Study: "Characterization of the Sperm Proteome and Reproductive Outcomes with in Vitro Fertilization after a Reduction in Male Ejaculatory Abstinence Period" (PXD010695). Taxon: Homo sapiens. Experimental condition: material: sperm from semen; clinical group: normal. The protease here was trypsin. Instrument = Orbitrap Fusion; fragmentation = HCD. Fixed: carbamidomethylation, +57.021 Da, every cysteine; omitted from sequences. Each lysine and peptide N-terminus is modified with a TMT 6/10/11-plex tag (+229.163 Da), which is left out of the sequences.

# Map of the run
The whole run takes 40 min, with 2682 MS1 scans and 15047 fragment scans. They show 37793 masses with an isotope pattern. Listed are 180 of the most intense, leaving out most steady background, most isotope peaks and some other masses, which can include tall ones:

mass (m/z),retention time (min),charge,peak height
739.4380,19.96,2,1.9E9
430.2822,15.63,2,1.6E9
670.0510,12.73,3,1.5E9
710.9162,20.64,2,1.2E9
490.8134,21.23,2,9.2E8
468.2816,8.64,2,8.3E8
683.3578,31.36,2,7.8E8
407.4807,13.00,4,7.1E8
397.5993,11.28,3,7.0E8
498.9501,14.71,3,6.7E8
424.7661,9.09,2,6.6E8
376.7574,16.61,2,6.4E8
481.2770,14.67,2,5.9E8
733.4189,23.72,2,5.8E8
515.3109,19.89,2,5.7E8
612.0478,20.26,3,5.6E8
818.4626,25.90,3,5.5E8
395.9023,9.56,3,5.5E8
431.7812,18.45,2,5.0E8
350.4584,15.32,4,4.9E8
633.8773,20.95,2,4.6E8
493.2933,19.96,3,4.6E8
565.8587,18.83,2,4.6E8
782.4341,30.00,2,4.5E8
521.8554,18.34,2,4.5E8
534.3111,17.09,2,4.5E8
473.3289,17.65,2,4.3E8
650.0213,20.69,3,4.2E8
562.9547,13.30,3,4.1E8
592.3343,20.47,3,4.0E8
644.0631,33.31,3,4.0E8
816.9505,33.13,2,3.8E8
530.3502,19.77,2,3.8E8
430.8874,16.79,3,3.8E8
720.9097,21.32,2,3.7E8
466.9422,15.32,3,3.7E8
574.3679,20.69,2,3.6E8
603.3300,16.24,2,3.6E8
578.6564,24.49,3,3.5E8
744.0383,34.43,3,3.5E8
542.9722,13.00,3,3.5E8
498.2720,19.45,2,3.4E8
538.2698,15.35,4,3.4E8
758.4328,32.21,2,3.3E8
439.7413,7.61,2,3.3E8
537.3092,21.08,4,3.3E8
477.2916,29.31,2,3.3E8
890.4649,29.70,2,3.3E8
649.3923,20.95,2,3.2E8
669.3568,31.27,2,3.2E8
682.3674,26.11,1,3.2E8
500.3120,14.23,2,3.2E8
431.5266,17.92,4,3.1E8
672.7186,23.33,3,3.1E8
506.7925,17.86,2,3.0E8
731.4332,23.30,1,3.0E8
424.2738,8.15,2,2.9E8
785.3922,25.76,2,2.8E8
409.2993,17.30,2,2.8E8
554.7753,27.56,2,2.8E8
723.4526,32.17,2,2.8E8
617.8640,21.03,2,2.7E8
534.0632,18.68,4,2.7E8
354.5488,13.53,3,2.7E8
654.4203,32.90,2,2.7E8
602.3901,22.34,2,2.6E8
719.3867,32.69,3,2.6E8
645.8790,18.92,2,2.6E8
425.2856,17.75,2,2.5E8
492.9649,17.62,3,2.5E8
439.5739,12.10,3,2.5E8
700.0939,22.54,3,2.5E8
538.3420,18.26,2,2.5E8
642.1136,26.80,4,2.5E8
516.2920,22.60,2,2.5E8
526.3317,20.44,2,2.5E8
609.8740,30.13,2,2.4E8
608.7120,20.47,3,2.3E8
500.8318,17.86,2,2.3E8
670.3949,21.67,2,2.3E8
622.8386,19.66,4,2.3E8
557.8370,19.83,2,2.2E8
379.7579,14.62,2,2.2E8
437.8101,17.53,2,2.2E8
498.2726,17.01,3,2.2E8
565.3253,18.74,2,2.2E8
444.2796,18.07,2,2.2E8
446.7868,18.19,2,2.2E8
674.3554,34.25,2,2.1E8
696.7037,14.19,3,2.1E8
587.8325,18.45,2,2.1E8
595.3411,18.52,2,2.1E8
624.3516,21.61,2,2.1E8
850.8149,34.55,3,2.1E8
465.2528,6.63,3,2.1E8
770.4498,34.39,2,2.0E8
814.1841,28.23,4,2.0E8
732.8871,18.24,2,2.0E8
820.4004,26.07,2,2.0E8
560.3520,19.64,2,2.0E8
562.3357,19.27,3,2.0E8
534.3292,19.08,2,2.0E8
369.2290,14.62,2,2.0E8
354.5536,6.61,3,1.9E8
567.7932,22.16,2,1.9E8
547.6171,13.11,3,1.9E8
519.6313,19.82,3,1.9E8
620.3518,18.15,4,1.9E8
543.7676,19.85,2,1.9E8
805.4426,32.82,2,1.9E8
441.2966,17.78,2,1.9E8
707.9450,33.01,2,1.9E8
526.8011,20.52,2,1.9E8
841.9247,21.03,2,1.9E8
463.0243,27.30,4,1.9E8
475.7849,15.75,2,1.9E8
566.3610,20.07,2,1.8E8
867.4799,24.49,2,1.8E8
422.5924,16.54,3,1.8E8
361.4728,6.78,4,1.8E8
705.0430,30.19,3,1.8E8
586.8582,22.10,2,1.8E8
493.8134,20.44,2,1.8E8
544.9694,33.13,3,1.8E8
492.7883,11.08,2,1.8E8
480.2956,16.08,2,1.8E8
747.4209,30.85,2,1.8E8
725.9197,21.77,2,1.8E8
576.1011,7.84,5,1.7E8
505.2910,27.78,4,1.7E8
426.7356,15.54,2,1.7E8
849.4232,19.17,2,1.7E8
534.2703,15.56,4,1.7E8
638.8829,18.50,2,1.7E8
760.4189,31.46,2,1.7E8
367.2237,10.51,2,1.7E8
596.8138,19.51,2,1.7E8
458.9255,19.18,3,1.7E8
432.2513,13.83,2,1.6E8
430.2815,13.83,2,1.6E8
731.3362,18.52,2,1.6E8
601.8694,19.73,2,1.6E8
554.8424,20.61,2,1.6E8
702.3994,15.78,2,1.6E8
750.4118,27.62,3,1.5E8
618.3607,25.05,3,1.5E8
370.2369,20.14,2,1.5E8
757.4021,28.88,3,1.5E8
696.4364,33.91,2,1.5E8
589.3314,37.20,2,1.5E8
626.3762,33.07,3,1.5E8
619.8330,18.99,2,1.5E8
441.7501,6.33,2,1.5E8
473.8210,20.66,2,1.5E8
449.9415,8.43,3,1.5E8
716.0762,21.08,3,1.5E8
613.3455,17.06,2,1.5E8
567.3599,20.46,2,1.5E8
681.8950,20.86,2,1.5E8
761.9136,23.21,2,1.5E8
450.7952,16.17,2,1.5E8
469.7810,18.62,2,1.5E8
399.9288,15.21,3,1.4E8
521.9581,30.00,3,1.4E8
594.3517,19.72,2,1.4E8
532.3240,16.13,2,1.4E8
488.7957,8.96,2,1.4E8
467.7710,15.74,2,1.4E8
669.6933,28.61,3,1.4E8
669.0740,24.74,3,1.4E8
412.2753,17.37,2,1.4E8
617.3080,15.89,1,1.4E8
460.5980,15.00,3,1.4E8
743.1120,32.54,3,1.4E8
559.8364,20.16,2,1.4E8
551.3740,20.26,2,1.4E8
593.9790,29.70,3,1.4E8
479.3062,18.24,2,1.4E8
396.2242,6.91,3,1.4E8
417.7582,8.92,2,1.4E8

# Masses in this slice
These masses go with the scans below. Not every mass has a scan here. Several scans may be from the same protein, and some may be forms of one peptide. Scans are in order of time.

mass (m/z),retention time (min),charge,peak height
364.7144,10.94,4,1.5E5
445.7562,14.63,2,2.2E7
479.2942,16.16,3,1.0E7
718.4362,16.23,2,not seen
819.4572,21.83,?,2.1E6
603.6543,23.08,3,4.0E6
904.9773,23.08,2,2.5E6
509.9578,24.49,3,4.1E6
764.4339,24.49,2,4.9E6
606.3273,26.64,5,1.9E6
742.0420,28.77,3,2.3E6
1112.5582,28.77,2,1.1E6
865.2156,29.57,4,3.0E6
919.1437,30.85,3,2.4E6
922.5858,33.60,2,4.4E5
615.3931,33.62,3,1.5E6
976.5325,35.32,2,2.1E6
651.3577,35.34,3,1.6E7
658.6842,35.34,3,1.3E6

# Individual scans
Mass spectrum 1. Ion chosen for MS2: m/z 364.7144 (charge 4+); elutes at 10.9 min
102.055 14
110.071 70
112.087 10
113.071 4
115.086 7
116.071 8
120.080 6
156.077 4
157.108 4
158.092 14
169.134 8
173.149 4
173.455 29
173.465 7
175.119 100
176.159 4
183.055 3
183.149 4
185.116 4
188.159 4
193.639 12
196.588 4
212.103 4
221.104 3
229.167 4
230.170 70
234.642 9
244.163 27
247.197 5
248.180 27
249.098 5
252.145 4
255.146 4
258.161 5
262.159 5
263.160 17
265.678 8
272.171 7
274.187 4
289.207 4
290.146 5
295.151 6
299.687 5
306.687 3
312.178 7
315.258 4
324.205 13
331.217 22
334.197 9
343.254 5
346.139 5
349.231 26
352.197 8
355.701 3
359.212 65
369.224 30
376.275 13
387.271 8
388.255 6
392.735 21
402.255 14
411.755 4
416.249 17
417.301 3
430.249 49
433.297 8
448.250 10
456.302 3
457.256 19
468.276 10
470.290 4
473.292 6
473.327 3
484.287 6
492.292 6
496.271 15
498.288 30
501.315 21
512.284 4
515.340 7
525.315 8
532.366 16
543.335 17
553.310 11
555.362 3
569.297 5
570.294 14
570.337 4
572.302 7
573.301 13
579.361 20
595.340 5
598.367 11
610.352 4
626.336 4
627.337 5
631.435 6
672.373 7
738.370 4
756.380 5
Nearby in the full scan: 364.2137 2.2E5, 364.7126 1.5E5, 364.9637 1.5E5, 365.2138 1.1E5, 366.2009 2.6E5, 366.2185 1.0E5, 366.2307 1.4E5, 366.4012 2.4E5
Peak identities: 102.06 E immonium, 110.07 H immonium, 112.09 R-NH3 immonium, 157.11 y1-H2O, 158.09 y1-NH3, 175.12 y1, 230.17 whole tag, 262.16 y4+++, 290.15 y2, 324.21 y3++, 331.22 a1, 359.21 b1, 392.74 y4++, 402.26 a2, 430.25 b2, 448.25 y5-H2O++, 457.26 y5++, 515.34 a3, 543.34 b3, 610.35 internal HKD, 672.37 b4
Possible identities:
- EALEHKDR - 0.99
Protein: Tropomodulin-3 (TMOD3, Q9NYL9)

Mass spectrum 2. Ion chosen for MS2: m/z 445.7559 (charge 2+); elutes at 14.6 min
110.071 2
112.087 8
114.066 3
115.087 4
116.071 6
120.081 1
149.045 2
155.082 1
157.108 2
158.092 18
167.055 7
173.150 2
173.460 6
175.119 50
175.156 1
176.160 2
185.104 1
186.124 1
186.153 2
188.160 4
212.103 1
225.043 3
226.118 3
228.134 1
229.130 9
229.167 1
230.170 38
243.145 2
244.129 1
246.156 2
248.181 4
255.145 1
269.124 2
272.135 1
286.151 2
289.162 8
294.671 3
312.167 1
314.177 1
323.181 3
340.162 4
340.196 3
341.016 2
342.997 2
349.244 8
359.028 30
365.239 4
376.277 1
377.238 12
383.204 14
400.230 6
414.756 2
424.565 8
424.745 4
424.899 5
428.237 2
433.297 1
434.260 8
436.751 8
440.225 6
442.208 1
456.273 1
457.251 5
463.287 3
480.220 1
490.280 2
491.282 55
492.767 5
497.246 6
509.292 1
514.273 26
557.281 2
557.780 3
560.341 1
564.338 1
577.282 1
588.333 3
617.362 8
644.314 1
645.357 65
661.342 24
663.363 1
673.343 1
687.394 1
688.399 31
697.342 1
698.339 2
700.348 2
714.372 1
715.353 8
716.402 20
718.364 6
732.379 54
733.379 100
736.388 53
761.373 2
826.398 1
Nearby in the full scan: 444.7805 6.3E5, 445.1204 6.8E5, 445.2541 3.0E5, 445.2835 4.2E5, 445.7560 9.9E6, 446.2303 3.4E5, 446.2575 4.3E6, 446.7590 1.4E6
Peak identities: 112.09 R-NH3 immonium, 120.08 F immonium, 157.11 y1-H2O, 158.09 y1-NH3, 175.12 y1, 212.10 internal GGP, 226.12 internal PGA, 229.13 y5++, 230.17 whole tag, 246.16 y2, 269.12 internal GGPG, 286.15 y3-NH3, 349.24 a1, 377.24 b1, 383.20 y4-NH3, 400.23 y4, 434.26 b2, 436.75 prec-H2O++, 440.23 y5-NH3, 457.25 y5, 463.29 a3, 491.28 b3, 497.25 y6-NH3, 514.27 y6, 560.34 a4, 588.33 b4, 617.36 a5, 645.36 b5
Possible identities:
- FGGPGAR - 0.99
Protein: Small ribosomal subunit protein uS9 (RPS16, P62249)

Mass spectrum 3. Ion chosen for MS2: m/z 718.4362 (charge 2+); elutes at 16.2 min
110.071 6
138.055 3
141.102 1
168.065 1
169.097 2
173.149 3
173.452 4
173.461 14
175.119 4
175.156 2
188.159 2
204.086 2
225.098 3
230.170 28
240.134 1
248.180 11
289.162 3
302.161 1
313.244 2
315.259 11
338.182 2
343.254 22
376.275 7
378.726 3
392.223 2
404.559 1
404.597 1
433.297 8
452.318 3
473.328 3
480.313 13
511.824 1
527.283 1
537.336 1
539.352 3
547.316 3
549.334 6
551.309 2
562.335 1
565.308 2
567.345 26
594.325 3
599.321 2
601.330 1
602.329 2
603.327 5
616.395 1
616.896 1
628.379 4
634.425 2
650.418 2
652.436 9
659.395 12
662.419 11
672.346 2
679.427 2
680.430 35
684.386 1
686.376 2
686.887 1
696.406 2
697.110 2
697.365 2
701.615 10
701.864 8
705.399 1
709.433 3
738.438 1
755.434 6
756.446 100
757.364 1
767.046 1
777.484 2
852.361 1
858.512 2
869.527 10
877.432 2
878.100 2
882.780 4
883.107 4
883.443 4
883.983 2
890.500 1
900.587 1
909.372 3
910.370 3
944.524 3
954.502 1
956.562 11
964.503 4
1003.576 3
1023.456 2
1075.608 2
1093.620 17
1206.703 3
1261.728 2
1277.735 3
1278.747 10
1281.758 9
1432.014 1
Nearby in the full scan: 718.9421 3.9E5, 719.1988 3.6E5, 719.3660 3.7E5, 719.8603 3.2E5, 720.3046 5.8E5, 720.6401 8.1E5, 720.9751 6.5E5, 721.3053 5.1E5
Peak identities: 110.07 H immonium, 225.10 internal HS, 230.17 whole tag, 315.26 a1, 338.18 internal HSL, 343.25 b1, 376.28 y1, 378.73 y5++, 433.30 y2, 452.32 a2, 480.31 b2, 539.35 a3, 547.32 y8++, 549.33 b3-H2O, 562.34 y3, 567.35 b3, 652.44 a4, 659.40 y4, 662.42 b4-H2O, 680.43 b4, 709.43 prec-H2O++, 738.44 y5-H2O, 756.45 y5, 777.48 b5, 869.53 y6, 956.56 y7, 1003.58 b7, 1075.61 y8-H2O, 1093.62 y8
Possible identities:
- IHSLPPEGK - 0.99
Protein: Cytochrome c oxidase subunit 8A, mitochondrial (COX8A, P10176)

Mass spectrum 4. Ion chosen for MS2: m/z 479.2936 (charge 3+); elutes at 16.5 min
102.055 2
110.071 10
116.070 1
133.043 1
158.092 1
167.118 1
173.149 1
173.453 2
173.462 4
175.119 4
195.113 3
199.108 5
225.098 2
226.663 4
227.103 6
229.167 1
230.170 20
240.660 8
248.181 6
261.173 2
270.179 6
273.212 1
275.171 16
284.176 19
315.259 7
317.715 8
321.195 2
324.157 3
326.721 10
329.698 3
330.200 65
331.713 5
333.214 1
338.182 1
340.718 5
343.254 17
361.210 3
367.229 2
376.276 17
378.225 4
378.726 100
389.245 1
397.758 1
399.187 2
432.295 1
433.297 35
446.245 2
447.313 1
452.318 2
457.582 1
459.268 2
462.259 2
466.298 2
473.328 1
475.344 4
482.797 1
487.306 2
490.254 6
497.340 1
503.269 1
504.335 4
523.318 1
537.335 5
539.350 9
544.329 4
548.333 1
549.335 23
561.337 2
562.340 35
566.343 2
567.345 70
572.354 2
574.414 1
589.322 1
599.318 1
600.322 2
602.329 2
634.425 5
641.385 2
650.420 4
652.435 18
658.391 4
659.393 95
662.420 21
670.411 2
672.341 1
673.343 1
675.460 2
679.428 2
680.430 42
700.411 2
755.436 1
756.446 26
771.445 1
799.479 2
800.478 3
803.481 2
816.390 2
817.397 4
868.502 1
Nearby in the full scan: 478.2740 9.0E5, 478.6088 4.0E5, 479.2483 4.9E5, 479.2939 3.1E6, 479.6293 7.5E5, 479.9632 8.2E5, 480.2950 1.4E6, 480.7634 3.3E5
The same neutral mass as scan 3, at another charge and at about the same time. The peaks in common include scan 3's b3, b4, y1, y2, y3, y4, y5 and y5++.
Peak identities: 102.06 E immonium, 110.07 H immonium, 167.12 internal PP-CO, 195.11 internal PP, 199.11 internal PE-CO, 225.10 internal HS, 227.10 internal PE, 230.17 whole tag, 240.66 b2++, 275.17 b3-H2O++, 284.18 b3++, 315.26 a1, 321.20 y4-H2O++, 324.16 internal PPE, 330.20 y4++, 331.71 b4-H2O++, 338.18 internal HSL, 340.72 b4++, 343.25 b1, 376.28 y1, 378.73 y5++, 389.25 b5++, 433.30 y2, 452.32 a2, 539.35 a3, 544.33 y3-H2O, 549.34 b3-H2O, 562.34 y3, 567.35 b3, 641.39 y4-H2O, 652.44 a4, 659.39 y4, 662.42 b4-H2O, 680.43 b4, 756.45 y5
Possible identities:
- IHSLPPEGK - 0.99
Protein: Cytochrome c oxidase subunit 8A, mitochondrial (COX8A, P10176)

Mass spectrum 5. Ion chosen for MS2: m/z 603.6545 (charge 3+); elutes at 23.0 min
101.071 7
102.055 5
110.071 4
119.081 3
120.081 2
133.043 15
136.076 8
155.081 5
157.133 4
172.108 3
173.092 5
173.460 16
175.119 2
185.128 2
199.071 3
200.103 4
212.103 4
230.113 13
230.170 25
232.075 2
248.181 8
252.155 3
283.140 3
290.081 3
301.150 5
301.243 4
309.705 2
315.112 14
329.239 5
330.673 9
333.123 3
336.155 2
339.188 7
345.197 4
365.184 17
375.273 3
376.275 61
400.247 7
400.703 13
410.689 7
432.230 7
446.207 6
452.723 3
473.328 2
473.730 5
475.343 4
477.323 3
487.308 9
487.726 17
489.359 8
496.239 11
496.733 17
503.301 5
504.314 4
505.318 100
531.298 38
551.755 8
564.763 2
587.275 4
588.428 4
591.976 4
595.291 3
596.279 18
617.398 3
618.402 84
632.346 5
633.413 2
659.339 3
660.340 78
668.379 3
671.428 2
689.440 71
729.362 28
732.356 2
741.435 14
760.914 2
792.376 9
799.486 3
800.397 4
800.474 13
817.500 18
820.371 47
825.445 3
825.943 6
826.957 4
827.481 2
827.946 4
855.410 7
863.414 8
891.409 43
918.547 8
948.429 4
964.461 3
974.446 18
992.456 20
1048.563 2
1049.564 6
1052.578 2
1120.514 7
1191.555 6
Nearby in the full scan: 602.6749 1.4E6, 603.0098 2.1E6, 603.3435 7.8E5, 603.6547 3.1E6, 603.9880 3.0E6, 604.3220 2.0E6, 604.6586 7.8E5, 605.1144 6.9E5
Peak identities: 101.07 Q immonium, 102.06 E immonium, 133.04 C(cam) immonium, 155.08 internal AT-H2O, 157.13 internal AL-CO, 172.11 internal QA-CO, 173.09 internal AT, 185.13 internal AL, 200.10 internal QA, 212.10 internal TQ-H2O, 230.11 internal TQ, 230.17 whole tag, 232.08 internal CA, 283.14 internal ATQ-H2O, 290.08 internal EC, 301.15 internal ATQ, 309.71 y3++, 315.11 internal CAT-H2O, 333.12 internal CAT, 345.20 b1, 376.28 y1, 400.25 y5-H2O++, 432.23 b2, 487.31 y2-H2O, 503.30 a3, 505.32 y2, 531.30 b3, 618.40 y3, 632.35 a4, 660.34 b4, 671.43 y4-H2O, 689.44 y4, 792.38 a5, 799.49 y5-H2O, 800.47 y5-NH3, 817.50 y5, 820.37 b5, 863.41 a6, 891.41 b6, 918.55 y6, 964.46 a7, 974.45 b7-H2O, 992.46 b7, 1120.51 b8, 1191.56 b9
Possible identities:
- DSVECATQALEK - 0.99
Protein: Dynein light chain 1, cytoplasmic (DYNLL1, P63167)

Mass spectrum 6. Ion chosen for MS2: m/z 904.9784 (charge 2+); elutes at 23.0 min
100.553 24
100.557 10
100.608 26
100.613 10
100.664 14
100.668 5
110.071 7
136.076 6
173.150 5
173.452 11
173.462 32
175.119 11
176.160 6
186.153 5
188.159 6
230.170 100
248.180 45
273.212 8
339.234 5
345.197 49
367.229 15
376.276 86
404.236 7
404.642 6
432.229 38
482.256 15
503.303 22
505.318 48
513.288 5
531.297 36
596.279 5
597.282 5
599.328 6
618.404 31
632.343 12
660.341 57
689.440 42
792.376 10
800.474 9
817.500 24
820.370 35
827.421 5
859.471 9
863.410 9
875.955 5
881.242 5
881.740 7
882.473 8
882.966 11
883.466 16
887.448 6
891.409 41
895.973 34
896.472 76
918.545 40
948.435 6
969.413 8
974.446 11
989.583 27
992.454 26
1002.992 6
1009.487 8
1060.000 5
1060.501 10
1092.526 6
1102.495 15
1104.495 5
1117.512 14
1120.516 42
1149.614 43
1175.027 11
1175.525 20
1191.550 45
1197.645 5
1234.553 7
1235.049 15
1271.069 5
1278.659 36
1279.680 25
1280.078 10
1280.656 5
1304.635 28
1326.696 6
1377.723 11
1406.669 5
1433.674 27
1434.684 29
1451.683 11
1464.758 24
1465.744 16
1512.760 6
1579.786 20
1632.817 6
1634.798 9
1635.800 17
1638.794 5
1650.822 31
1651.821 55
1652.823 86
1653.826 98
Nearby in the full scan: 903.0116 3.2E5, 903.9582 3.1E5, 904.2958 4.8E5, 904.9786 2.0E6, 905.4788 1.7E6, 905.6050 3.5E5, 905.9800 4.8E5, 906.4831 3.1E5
The same neutral mass as scan 5, in a different charge state and at about the same time. The peaks in common include scan 5's b8, b9, y1, y2, y3, y4, y5 and y6.
Peak identities: 230.17 whole tag, 345.20 b1, 376.28 y1, 404.24 a2, 432.23 b2, 503.30 a3, 505.32 y2, 513.29 b3-H2O, 531.30 b3, 618.40 y3, 632.34 a4, 660.34 b4, 689.44 y4, 792.38 a5, 800.47 y5-NH3, 817.50 y5, 820.37 b5, 863.41 a6, 891.41 b6, 895.97 prec-H2O++, 896.47 prec-NH3++, 918.55 y6, 974.45 b7-H2O, 989.58 y7, 992.45 b7, 1092.53 a8, 1102.50 b8-H2O, 1120.52 b8, 1149.61 y8, 1191.55 b9, 1278.66 y9, 1304.64 b10, 1377.72 y10, 1433.67 b11, 1434.68 b11 isotope, 1464.76 y11
Possible identities:
- DSVECATQALEK - 0.99
Protein: Dynein light chain 1, cytoplasmic (DYNLL1, P63167)

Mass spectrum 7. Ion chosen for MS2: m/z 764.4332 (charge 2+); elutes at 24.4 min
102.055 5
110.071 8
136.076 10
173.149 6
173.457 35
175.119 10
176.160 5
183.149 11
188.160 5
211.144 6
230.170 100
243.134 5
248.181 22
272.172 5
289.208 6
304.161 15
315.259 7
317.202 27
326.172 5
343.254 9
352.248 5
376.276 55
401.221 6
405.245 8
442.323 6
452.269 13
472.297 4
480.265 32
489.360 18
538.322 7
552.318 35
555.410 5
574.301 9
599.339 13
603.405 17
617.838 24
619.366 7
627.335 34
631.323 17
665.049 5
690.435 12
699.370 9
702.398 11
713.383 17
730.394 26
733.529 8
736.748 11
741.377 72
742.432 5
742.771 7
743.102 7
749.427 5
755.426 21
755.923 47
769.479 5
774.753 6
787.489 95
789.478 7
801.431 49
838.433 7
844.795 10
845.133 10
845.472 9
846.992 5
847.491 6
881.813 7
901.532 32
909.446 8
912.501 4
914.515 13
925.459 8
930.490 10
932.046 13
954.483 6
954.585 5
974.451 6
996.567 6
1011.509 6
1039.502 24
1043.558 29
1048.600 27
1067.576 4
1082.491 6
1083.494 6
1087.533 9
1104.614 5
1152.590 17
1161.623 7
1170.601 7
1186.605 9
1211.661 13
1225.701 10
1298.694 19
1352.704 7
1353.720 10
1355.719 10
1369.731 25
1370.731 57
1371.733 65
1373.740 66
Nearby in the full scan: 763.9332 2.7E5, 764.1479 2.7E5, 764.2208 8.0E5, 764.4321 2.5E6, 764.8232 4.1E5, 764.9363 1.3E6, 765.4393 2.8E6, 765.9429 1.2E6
Peak identities: 136.08 Y immonium, 230.17 whole tag, 289.21 a1, 317.20 b1, 376.28 y1, 452.27 a2, 480.27 b2, 489.36 y2, 599.34 a3, 603.41 y3, 627.34 b3, 690.44 y4, 713.38 a4, 741.38 b4, 755.43 prec-H2O++, 755.92 prec-NH3++, 769.48 y5-H2O, 787.49 y5, 838.43 b5, 901.53 y6, 925.46 b6, 1011.51 a7, 1039.50 b7, 1048.60 y7, 1152.59 b8, 1211.66 y8
Possible identities:
- SYFNPSNIK - 0.99
Protein: 1-phosphatidylinositol 4,5-bisphosphate phosphodiesterase zeta-1 (PLCZ1, Q86YW0)

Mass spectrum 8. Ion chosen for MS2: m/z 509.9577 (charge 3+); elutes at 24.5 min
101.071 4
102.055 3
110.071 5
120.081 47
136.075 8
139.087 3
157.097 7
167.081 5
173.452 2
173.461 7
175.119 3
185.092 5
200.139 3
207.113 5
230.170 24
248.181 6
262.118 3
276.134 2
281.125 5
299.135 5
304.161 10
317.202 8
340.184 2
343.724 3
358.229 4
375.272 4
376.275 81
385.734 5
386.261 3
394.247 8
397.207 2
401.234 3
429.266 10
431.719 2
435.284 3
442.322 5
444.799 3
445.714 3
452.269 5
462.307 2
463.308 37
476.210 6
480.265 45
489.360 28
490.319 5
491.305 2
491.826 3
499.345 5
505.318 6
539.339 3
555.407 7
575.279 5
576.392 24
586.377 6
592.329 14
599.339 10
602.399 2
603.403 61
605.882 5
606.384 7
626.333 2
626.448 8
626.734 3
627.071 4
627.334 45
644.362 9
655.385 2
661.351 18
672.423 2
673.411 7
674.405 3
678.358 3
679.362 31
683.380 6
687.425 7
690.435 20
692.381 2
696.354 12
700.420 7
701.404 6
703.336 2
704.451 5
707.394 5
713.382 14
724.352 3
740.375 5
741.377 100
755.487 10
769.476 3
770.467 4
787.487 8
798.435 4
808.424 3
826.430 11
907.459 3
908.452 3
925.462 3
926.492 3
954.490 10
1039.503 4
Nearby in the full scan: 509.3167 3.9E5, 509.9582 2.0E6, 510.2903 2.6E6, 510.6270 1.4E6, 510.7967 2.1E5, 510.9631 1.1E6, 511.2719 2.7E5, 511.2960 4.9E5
Same neutral mass as scan 7, at another charge and at about the same time. Shared peaks include scan 7's b4, b6, b7, y1, y2, y3, y4 and y5.
Peak identities: 120.08 F immonium, 136.08 Y immonium, 157.10 internal PS-CO, 167.08 internal PS-H2O, 185.09 internal PS, 230.17 whole tag, 262.12 internal FN, 281.13 internal NPS-H2O, 299.14 internal NPS, 317.20 b1, 376.28 y1, 385.73 y5-NH3++, 394.25 y5++, 452.27 a2, 480.27 b2, 489.36 y2, 586.38 y3-NH3, 599.34 a3, 603.40 y3, 627.33 b3, 672.42 y4-H2O, 673.41 y4-NH3, 690.44 y4, 713.38 a4, 724.35 b4-NH3, 741.38 b4, 769.48 y5-H2O, 770.47 y5-NH3, 787.49 y5, 907.46 b6-H2O, 925.46 b6, 1039.50 b7
Possible identities:
- SYFNPSNIK - 0.99
Protein: 1-phosphatidylinositol 4,5-bisphosphate phosphodiesterase zeta-1 (PLCZ1, Q86YW0)

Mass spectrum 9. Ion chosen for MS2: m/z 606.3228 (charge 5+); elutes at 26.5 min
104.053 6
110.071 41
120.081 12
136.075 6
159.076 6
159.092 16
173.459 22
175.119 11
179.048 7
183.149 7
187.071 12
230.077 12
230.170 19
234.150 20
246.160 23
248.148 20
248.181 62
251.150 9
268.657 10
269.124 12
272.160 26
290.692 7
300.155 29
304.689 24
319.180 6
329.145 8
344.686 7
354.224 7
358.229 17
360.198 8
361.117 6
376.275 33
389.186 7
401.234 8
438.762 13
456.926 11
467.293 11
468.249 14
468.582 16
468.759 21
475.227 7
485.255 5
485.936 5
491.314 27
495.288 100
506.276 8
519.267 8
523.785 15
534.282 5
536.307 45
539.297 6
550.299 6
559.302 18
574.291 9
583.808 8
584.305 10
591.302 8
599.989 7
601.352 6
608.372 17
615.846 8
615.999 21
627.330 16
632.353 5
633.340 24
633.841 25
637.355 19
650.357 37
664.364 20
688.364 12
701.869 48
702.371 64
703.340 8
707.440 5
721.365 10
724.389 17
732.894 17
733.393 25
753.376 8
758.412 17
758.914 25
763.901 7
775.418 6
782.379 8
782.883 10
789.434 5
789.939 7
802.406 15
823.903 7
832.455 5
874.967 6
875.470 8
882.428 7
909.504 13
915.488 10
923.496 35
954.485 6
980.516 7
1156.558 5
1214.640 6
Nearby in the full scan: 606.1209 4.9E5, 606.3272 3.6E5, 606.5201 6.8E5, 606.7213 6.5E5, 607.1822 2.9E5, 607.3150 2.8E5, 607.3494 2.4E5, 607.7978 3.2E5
Peak identities: no assignments
Possible identities: unknown

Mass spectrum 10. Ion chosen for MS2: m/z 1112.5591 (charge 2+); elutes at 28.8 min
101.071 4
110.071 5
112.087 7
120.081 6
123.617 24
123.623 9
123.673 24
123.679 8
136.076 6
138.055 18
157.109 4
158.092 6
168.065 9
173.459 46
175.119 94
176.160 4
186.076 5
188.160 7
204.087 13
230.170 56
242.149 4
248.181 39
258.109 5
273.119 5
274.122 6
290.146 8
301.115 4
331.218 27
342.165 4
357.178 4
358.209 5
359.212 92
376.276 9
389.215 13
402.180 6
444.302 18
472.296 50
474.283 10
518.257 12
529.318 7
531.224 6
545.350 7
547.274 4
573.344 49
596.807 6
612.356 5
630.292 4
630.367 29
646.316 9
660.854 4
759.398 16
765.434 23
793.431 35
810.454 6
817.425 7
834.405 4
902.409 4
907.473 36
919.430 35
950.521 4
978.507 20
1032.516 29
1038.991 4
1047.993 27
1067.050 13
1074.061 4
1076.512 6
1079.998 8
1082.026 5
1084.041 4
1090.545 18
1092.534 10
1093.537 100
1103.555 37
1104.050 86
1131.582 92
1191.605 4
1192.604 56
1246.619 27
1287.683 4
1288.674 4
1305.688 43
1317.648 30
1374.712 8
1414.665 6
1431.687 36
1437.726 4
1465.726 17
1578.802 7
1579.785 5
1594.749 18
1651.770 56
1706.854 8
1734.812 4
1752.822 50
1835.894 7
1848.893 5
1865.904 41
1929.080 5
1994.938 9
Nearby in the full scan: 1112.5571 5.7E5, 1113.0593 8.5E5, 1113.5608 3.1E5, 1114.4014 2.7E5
Peak identities: 101.07 Q immonium, 112.09 R-NH3 immonium, 136.08 Y immonium, 157.11 y1-H2O, 158.09 y1-NH3, 175.12 y1, 230.17 whole tag, 242.15 internal LQ, 258.11 internal QE, 273.12 y2-NH3, 274.12 internal IC, 290.15 y2, 301.12 internal NAD, 331.22 a1, 357.18 internal QEV, 359.21 b1, 389.22 y3, 402.18 internal CLQ, 444.30 a2, 472.30 b2, 518.26 y4, 531.22 internal CLQE, 545.35 a3, 573.34 b3, 612.36 b4-H2O, 630.37 b4, 646.32 y5, 759.40 y6, 765.43 a5, 793.43 b5, 902.41 y7-NH3, 907.47 b6, 919.43 y7, 978.51 b7, 1032.52 y8, 1076.51 b8-NH3, 1093.54 b8, 1103.56 prec-H2O++, 1104.05 prec-NH3++, 1131.58 y9, 1192.60 b9, 1246.62 y10, 1287.68 b10-H2O, 1305.69 b10, 1317.65 y11, 1414.67 y12-NH3, 1431.69 y12, 1437.73 a11, 1465.73 b11, 1578.80 b12, 1594.75 y13, 1651.77 y14, 1706.85 b13, 1734.81 y15-H2O, 1752.82 y15, 1835.89 b14, 1848.89 y16-NH3, 1865.90 y16
Possible identities:
- ELTGYNADVICLQEVDR - 0.99
Protein: 2',5'-phosphodiesterase 12 (PDE12, Q6L8Q7)

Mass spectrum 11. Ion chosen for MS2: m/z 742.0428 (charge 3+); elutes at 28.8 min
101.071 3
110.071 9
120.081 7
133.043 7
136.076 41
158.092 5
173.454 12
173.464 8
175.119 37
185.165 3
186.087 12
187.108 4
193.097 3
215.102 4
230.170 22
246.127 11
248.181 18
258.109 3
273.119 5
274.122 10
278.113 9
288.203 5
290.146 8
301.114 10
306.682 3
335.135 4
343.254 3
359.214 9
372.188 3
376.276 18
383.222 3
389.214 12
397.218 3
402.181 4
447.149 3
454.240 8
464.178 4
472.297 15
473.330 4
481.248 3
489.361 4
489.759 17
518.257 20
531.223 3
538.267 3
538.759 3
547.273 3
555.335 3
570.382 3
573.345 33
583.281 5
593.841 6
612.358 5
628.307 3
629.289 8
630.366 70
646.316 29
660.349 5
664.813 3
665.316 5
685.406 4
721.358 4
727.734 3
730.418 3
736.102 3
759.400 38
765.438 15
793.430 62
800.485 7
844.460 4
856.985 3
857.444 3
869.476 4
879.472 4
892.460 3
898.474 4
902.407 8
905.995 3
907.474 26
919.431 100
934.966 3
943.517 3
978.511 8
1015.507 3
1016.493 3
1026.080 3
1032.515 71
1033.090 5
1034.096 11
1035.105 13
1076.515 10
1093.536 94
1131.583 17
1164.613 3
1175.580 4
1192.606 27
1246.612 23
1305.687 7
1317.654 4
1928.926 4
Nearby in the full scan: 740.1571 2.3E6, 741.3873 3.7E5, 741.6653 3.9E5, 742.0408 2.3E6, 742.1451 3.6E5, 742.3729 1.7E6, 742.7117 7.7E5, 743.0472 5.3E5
Same neutral mass as scan 10, at another charge and at about the same time. Recurring here: scan 10's y4, y5, y6, y7, y8, y9, y10 and y11.
Peak identities: 101.07 Q immonium, 133.04 C(cam) immonium, 136.08 Y immonium, 158.09 y1-NH3, 175.12 y1, 186.09 internal NA, 187.11 internal DV-CO, 215.10 internal DV, 230.17 whole tag, 246.13 internal IC-CO, 258.11 internal QE, 273.12 y2-NH3, 274.12 internal IC, 278.11 internal YN, 290.15 y2, 301.11 internal NAD, 335.14 internal GYN, 359.21 b1, 372.19 y3-NH3, 389.21 y3, 402.18 internal CLQ, 464.18 internal YNAD, 472.30 b2, 518.26 y4, 531.22 internal CLQE, 555.34 b3-H2O, 573.35 b3, 612.36 b4-H2O, 628.31 y5-H2O, 629.29 y5-NH3, 630.37 b4, 646.32 y5, 759.40 y6, 765.44 a5, 793.43 b5, 879.47 a6, 902.41 y7-NH3, 907.47 b6, 919.43 y7, 978.51 b7, 1032.52 y8, 1076.52 b8-NH3, 1093.54 b8, 1131.58 y9, 1164.61 a9, 1175.58 b9-NH3, 1192.61 b9, 1246.61 y10, 1305.69 b10, 1317.65 y11
Possible identities:
- ELTGYNADVICLQEVDR - 0.99
Protein: 2',5'-phosphodiesterase 12 (PDE12, Q6L8Q7)

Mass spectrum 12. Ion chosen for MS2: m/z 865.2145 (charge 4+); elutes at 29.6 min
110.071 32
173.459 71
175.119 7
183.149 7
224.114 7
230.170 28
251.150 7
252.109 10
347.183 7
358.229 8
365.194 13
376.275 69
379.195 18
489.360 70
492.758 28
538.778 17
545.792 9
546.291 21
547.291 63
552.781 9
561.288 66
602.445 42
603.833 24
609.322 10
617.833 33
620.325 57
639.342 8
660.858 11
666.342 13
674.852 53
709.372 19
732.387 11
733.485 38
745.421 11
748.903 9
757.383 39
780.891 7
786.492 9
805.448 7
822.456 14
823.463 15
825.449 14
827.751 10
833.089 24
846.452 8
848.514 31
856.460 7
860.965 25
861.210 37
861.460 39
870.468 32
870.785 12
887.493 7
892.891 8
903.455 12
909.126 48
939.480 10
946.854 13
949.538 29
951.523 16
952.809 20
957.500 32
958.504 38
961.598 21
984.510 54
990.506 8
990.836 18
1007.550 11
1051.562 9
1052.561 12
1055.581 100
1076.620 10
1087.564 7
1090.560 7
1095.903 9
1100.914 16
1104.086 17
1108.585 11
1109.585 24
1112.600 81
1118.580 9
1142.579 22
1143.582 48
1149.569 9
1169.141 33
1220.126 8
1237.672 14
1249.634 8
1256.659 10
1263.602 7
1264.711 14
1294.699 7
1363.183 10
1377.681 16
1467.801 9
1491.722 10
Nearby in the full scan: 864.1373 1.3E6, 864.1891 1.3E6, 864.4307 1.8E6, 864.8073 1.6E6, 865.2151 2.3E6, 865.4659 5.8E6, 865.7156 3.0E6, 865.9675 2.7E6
Peak identities: 110.07 H immonium, 224.11 internal NH-CO, 230.17 whole tag, 251.15 internal HL, 252.11 internal NH, 358.23 b1, 365.19 internal HLN, 376.28 y1, 379.20 b4++, 489.36 y2, 492.76 b6++, 561.29 b7++, 602.45 y3, 609.32 b8-NH3++, 617.83 b8++, 620.33 b3, 666.34 b9-NH3++, 674.85 b9++, 733.49 y4, 757.38 b4, 780.89 b11++, 825.45 y17+++, 833.09 b17+++, 846.45 internal PDKFE, 848.51 y5, 860.97 prec-NH3++++, 861.21 prec-NH3++++ isotope, 861.46 prec-NH3++++ 2nd isotope, 870.47 b5, 870.79 b18+++, 909.13 b19+++, 946.85 y20+++, 949.54 y12++, 952.81 b20+++, 961.60 y6, 984.51 b6, 990.51 b21+++, 990.84 b21+++ isotope, 1055.58 y14++, 1076.62 y7, 1104.09 y15-NH3++, 1112.60 y15++, 1169.14 y16++, 1237.67 y17++, 1264.71 y9, 1294.70 y18++, 1363.18 b19++
Possible identities:
- QFDHLNHLNPDKFESTDLDMLIK - 0.99
Protein: Nucleobindin-2 (NUCB2, P80303)

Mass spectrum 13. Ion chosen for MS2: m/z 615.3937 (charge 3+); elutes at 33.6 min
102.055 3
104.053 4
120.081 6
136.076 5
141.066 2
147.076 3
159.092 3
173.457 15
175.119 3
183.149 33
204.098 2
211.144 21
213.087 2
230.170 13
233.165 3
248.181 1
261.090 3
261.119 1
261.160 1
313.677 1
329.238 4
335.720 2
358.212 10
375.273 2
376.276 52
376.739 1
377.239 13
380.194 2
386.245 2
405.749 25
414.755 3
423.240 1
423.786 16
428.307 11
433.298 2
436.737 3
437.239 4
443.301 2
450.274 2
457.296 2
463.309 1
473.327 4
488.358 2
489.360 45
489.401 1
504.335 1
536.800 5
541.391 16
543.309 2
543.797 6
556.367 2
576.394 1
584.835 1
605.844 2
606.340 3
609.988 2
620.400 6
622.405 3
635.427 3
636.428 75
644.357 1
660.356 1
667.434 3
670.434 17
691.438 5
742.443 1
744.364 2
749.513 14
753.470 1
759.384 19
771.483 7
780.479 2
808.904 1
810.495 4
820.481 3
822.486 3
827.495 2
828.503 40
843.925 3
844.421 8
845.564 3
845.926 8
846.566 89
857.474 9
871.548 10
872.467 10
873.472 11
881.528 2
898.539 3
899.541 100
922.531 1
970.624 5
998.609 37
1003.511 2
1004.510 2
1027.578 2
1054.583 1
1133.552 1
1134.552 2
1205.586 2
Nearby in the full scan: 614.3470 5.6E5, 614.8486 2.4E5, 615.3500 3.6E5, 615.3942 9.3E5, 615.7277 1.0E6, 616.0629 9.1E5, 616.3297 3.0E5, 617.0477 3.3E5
Peak identities: 102.06 E immonium, 120.08 F immonium, 183.15 internal PI-CO, 211.14 internal PI, 230.17 whole tag, 233.17 internal IF-CO, 261.16 internal IF, 329.24 b1, 358.21 internal PIF, 376.28 y1, 423.79 y5++, 428.31 b2, 489.36 y2, 541.39 b3, 636.43 y3, 670.43 b4, 749.51 y4, 753.47 b5-H2O, 771.48 b5, 810.50 b6-H2O, 828.50 b6, 846.57 y5, 871.55 a7, 881.53 b7-H2O, 899.54 b7, 998.61 b8
Possible identities:
- VVIETGAVPIFIK - 0.99
Protein: Importin subunit alpha-6 (KPNA5, O15131)

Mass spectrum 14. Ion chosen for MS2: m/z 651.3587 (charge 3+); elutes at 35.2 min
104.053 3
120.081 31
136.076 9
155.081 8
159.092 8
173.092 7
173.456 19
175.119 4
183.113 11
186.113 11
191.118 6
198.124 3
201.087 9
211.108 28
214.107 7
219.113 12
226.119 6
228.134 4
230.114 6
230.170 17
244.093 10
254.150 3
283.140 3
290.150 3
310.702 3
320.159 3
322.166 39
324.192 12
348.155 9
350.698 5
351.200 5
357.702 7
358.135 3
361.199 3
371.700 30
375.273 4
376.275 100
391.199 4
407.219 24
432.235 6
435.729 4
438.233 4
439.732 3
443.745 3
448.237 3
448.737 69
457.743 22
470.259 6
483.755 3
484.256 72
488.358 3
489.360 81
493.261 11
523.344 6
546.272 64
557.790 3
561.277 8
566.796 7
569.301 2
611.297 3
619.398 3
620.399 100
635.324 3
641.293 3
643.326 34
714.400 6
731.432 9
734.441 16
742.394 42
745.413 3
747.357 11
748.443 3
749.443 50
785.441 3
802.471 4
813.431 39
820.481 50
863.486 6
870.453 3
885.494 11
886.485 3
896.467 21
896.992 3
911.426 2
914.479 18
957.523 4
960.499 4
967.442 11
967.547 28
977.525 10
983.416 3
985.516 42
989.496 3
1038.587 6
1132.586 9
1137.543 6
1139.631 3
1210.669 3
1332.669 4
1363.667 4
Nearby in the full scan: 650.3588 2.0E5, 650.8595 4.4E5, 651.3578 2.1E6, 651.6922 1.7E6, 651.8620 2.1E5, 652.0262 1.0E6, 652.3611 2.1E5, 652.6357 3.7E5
Peak identities: 104.05 M immonium, 120.08 F immonium, 155.08 internal AT-H2O, 173.09 internal AT, 191.12 internal AF-CO, 201.09 internal AE, 219.11 internal AF, 230.17 whole tag, 290.15 internal AFA, 310.70 y3++, 320.16 internal TAF, 348.16 internal FAE, 376.28 y1, 391.20 internal ATAF, 489.36 y2, 546.27 b3, 620.40 y3, 643.33 b4, 714.40 a5, 731.43 y4-H2O, 742.39 b5, 749.44 y4, 785.44 a6, 802.47 y5-H2O, 813.43 b6, 820.48 y5, 886.49 a7, 896.47 b7-H2O, 914.48 b7, 957.52 a8, 967.55 y6, 985.52 b8, 1038.59 y7, 1132.59 b9, 1139.63 y8, 1210.67 y9, 1332.67 b11
Possible identities:
- SNDPVATAFAEMLK - 0.99
Protein: Tropomodulin-3 (TMOD3, Q9NYL9)

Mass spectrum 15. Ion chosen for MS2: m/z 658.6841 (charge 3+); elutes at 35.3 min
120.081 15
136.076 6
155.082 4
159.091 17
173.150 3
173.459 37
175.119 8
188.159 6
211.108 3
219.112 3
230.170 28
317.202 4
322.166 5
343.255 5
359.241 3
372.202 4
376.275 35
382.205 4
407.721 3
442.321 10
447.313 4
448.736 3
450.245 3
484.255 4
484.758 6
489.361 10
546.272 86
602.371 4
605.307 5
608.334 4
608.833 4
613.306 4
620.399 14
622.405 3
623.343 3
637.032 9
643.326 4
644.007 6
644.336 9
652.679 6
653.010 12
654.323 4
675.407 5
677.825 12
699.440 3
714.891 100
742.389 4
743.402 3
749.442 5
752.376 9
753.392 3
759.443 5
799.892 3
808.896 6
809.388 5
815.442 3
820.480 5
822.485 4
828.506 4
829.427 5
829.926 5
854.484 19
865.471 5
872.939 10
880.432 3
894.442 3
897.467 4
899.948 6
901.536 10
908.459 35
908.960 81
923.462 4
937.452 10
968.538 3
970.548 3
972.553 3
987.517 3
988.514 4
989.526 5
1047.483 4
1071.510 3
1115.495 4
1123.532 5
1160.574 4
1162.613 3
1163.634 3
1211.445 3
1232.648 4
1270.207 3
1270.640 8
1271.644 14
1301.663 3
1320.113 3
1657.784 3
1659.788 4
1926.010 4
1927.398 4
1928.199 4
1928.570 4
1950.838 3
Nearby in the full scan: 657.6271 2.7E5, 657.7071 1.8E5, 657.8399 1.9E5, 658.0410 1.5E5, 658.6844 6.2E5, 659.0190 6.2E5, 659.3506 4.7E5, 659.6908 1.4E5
Peak identities: no assignments
Possible identities: unassigned

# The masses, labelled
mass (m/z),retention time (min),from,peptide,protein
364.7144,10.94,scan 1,EALEHKDR,TMOD3
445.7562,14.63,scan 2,FGGPGAR,RPS16
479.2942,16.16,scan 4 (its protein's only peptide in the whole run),IHSLPPEGK,COX8A (rests on one peptide)
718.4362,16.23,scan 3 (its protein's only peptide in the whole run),IHSLPPEGK,COX8A (rests on one peptide)
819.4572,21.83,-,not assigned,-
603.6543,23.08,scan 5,DSVECATQALEK,DYNLL1
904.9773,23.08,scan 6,DSVECATQALEK,DYNLL1
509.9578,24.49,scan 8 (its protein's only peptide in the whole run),SYFNPSNIK,PLCZ1 (rests on one peptide)
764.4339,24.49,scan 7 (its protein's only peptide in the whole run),SYFNPSNIK,PLCZ1 (rests on one peptide)
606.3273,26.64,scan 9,not assigned,-
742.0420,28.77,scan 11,ELTGYNADVICLQEVDR,PDE12
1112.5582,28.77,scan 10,ELTGYNADVICLQEVDR,PDE12
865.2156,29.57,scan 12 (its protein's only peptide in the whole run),QFDHLNHLNPDKFESTDLDMLIK,NUCB2 (rests on one peptide)
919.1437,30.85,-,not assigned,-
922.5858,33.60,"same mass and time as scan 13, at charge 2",VVIETGAVPIFIK,KPNA5
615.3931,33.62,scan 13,VVIETGAVPIFIK,KPNA5
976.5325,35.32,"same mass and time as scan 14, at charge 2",SNDPVATAFAEMLK,TMOD3
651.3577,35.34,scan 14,SNDPVATAFAEMLK,TMOD3
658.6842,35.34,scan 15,not assigned,-

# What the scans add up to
- Scans 1 and 14: 2 peptides of Tropomodulin-3 (TMOD3, Q9NYL9). These scans cover residues 76-83 and 239-252 of its 352 residues.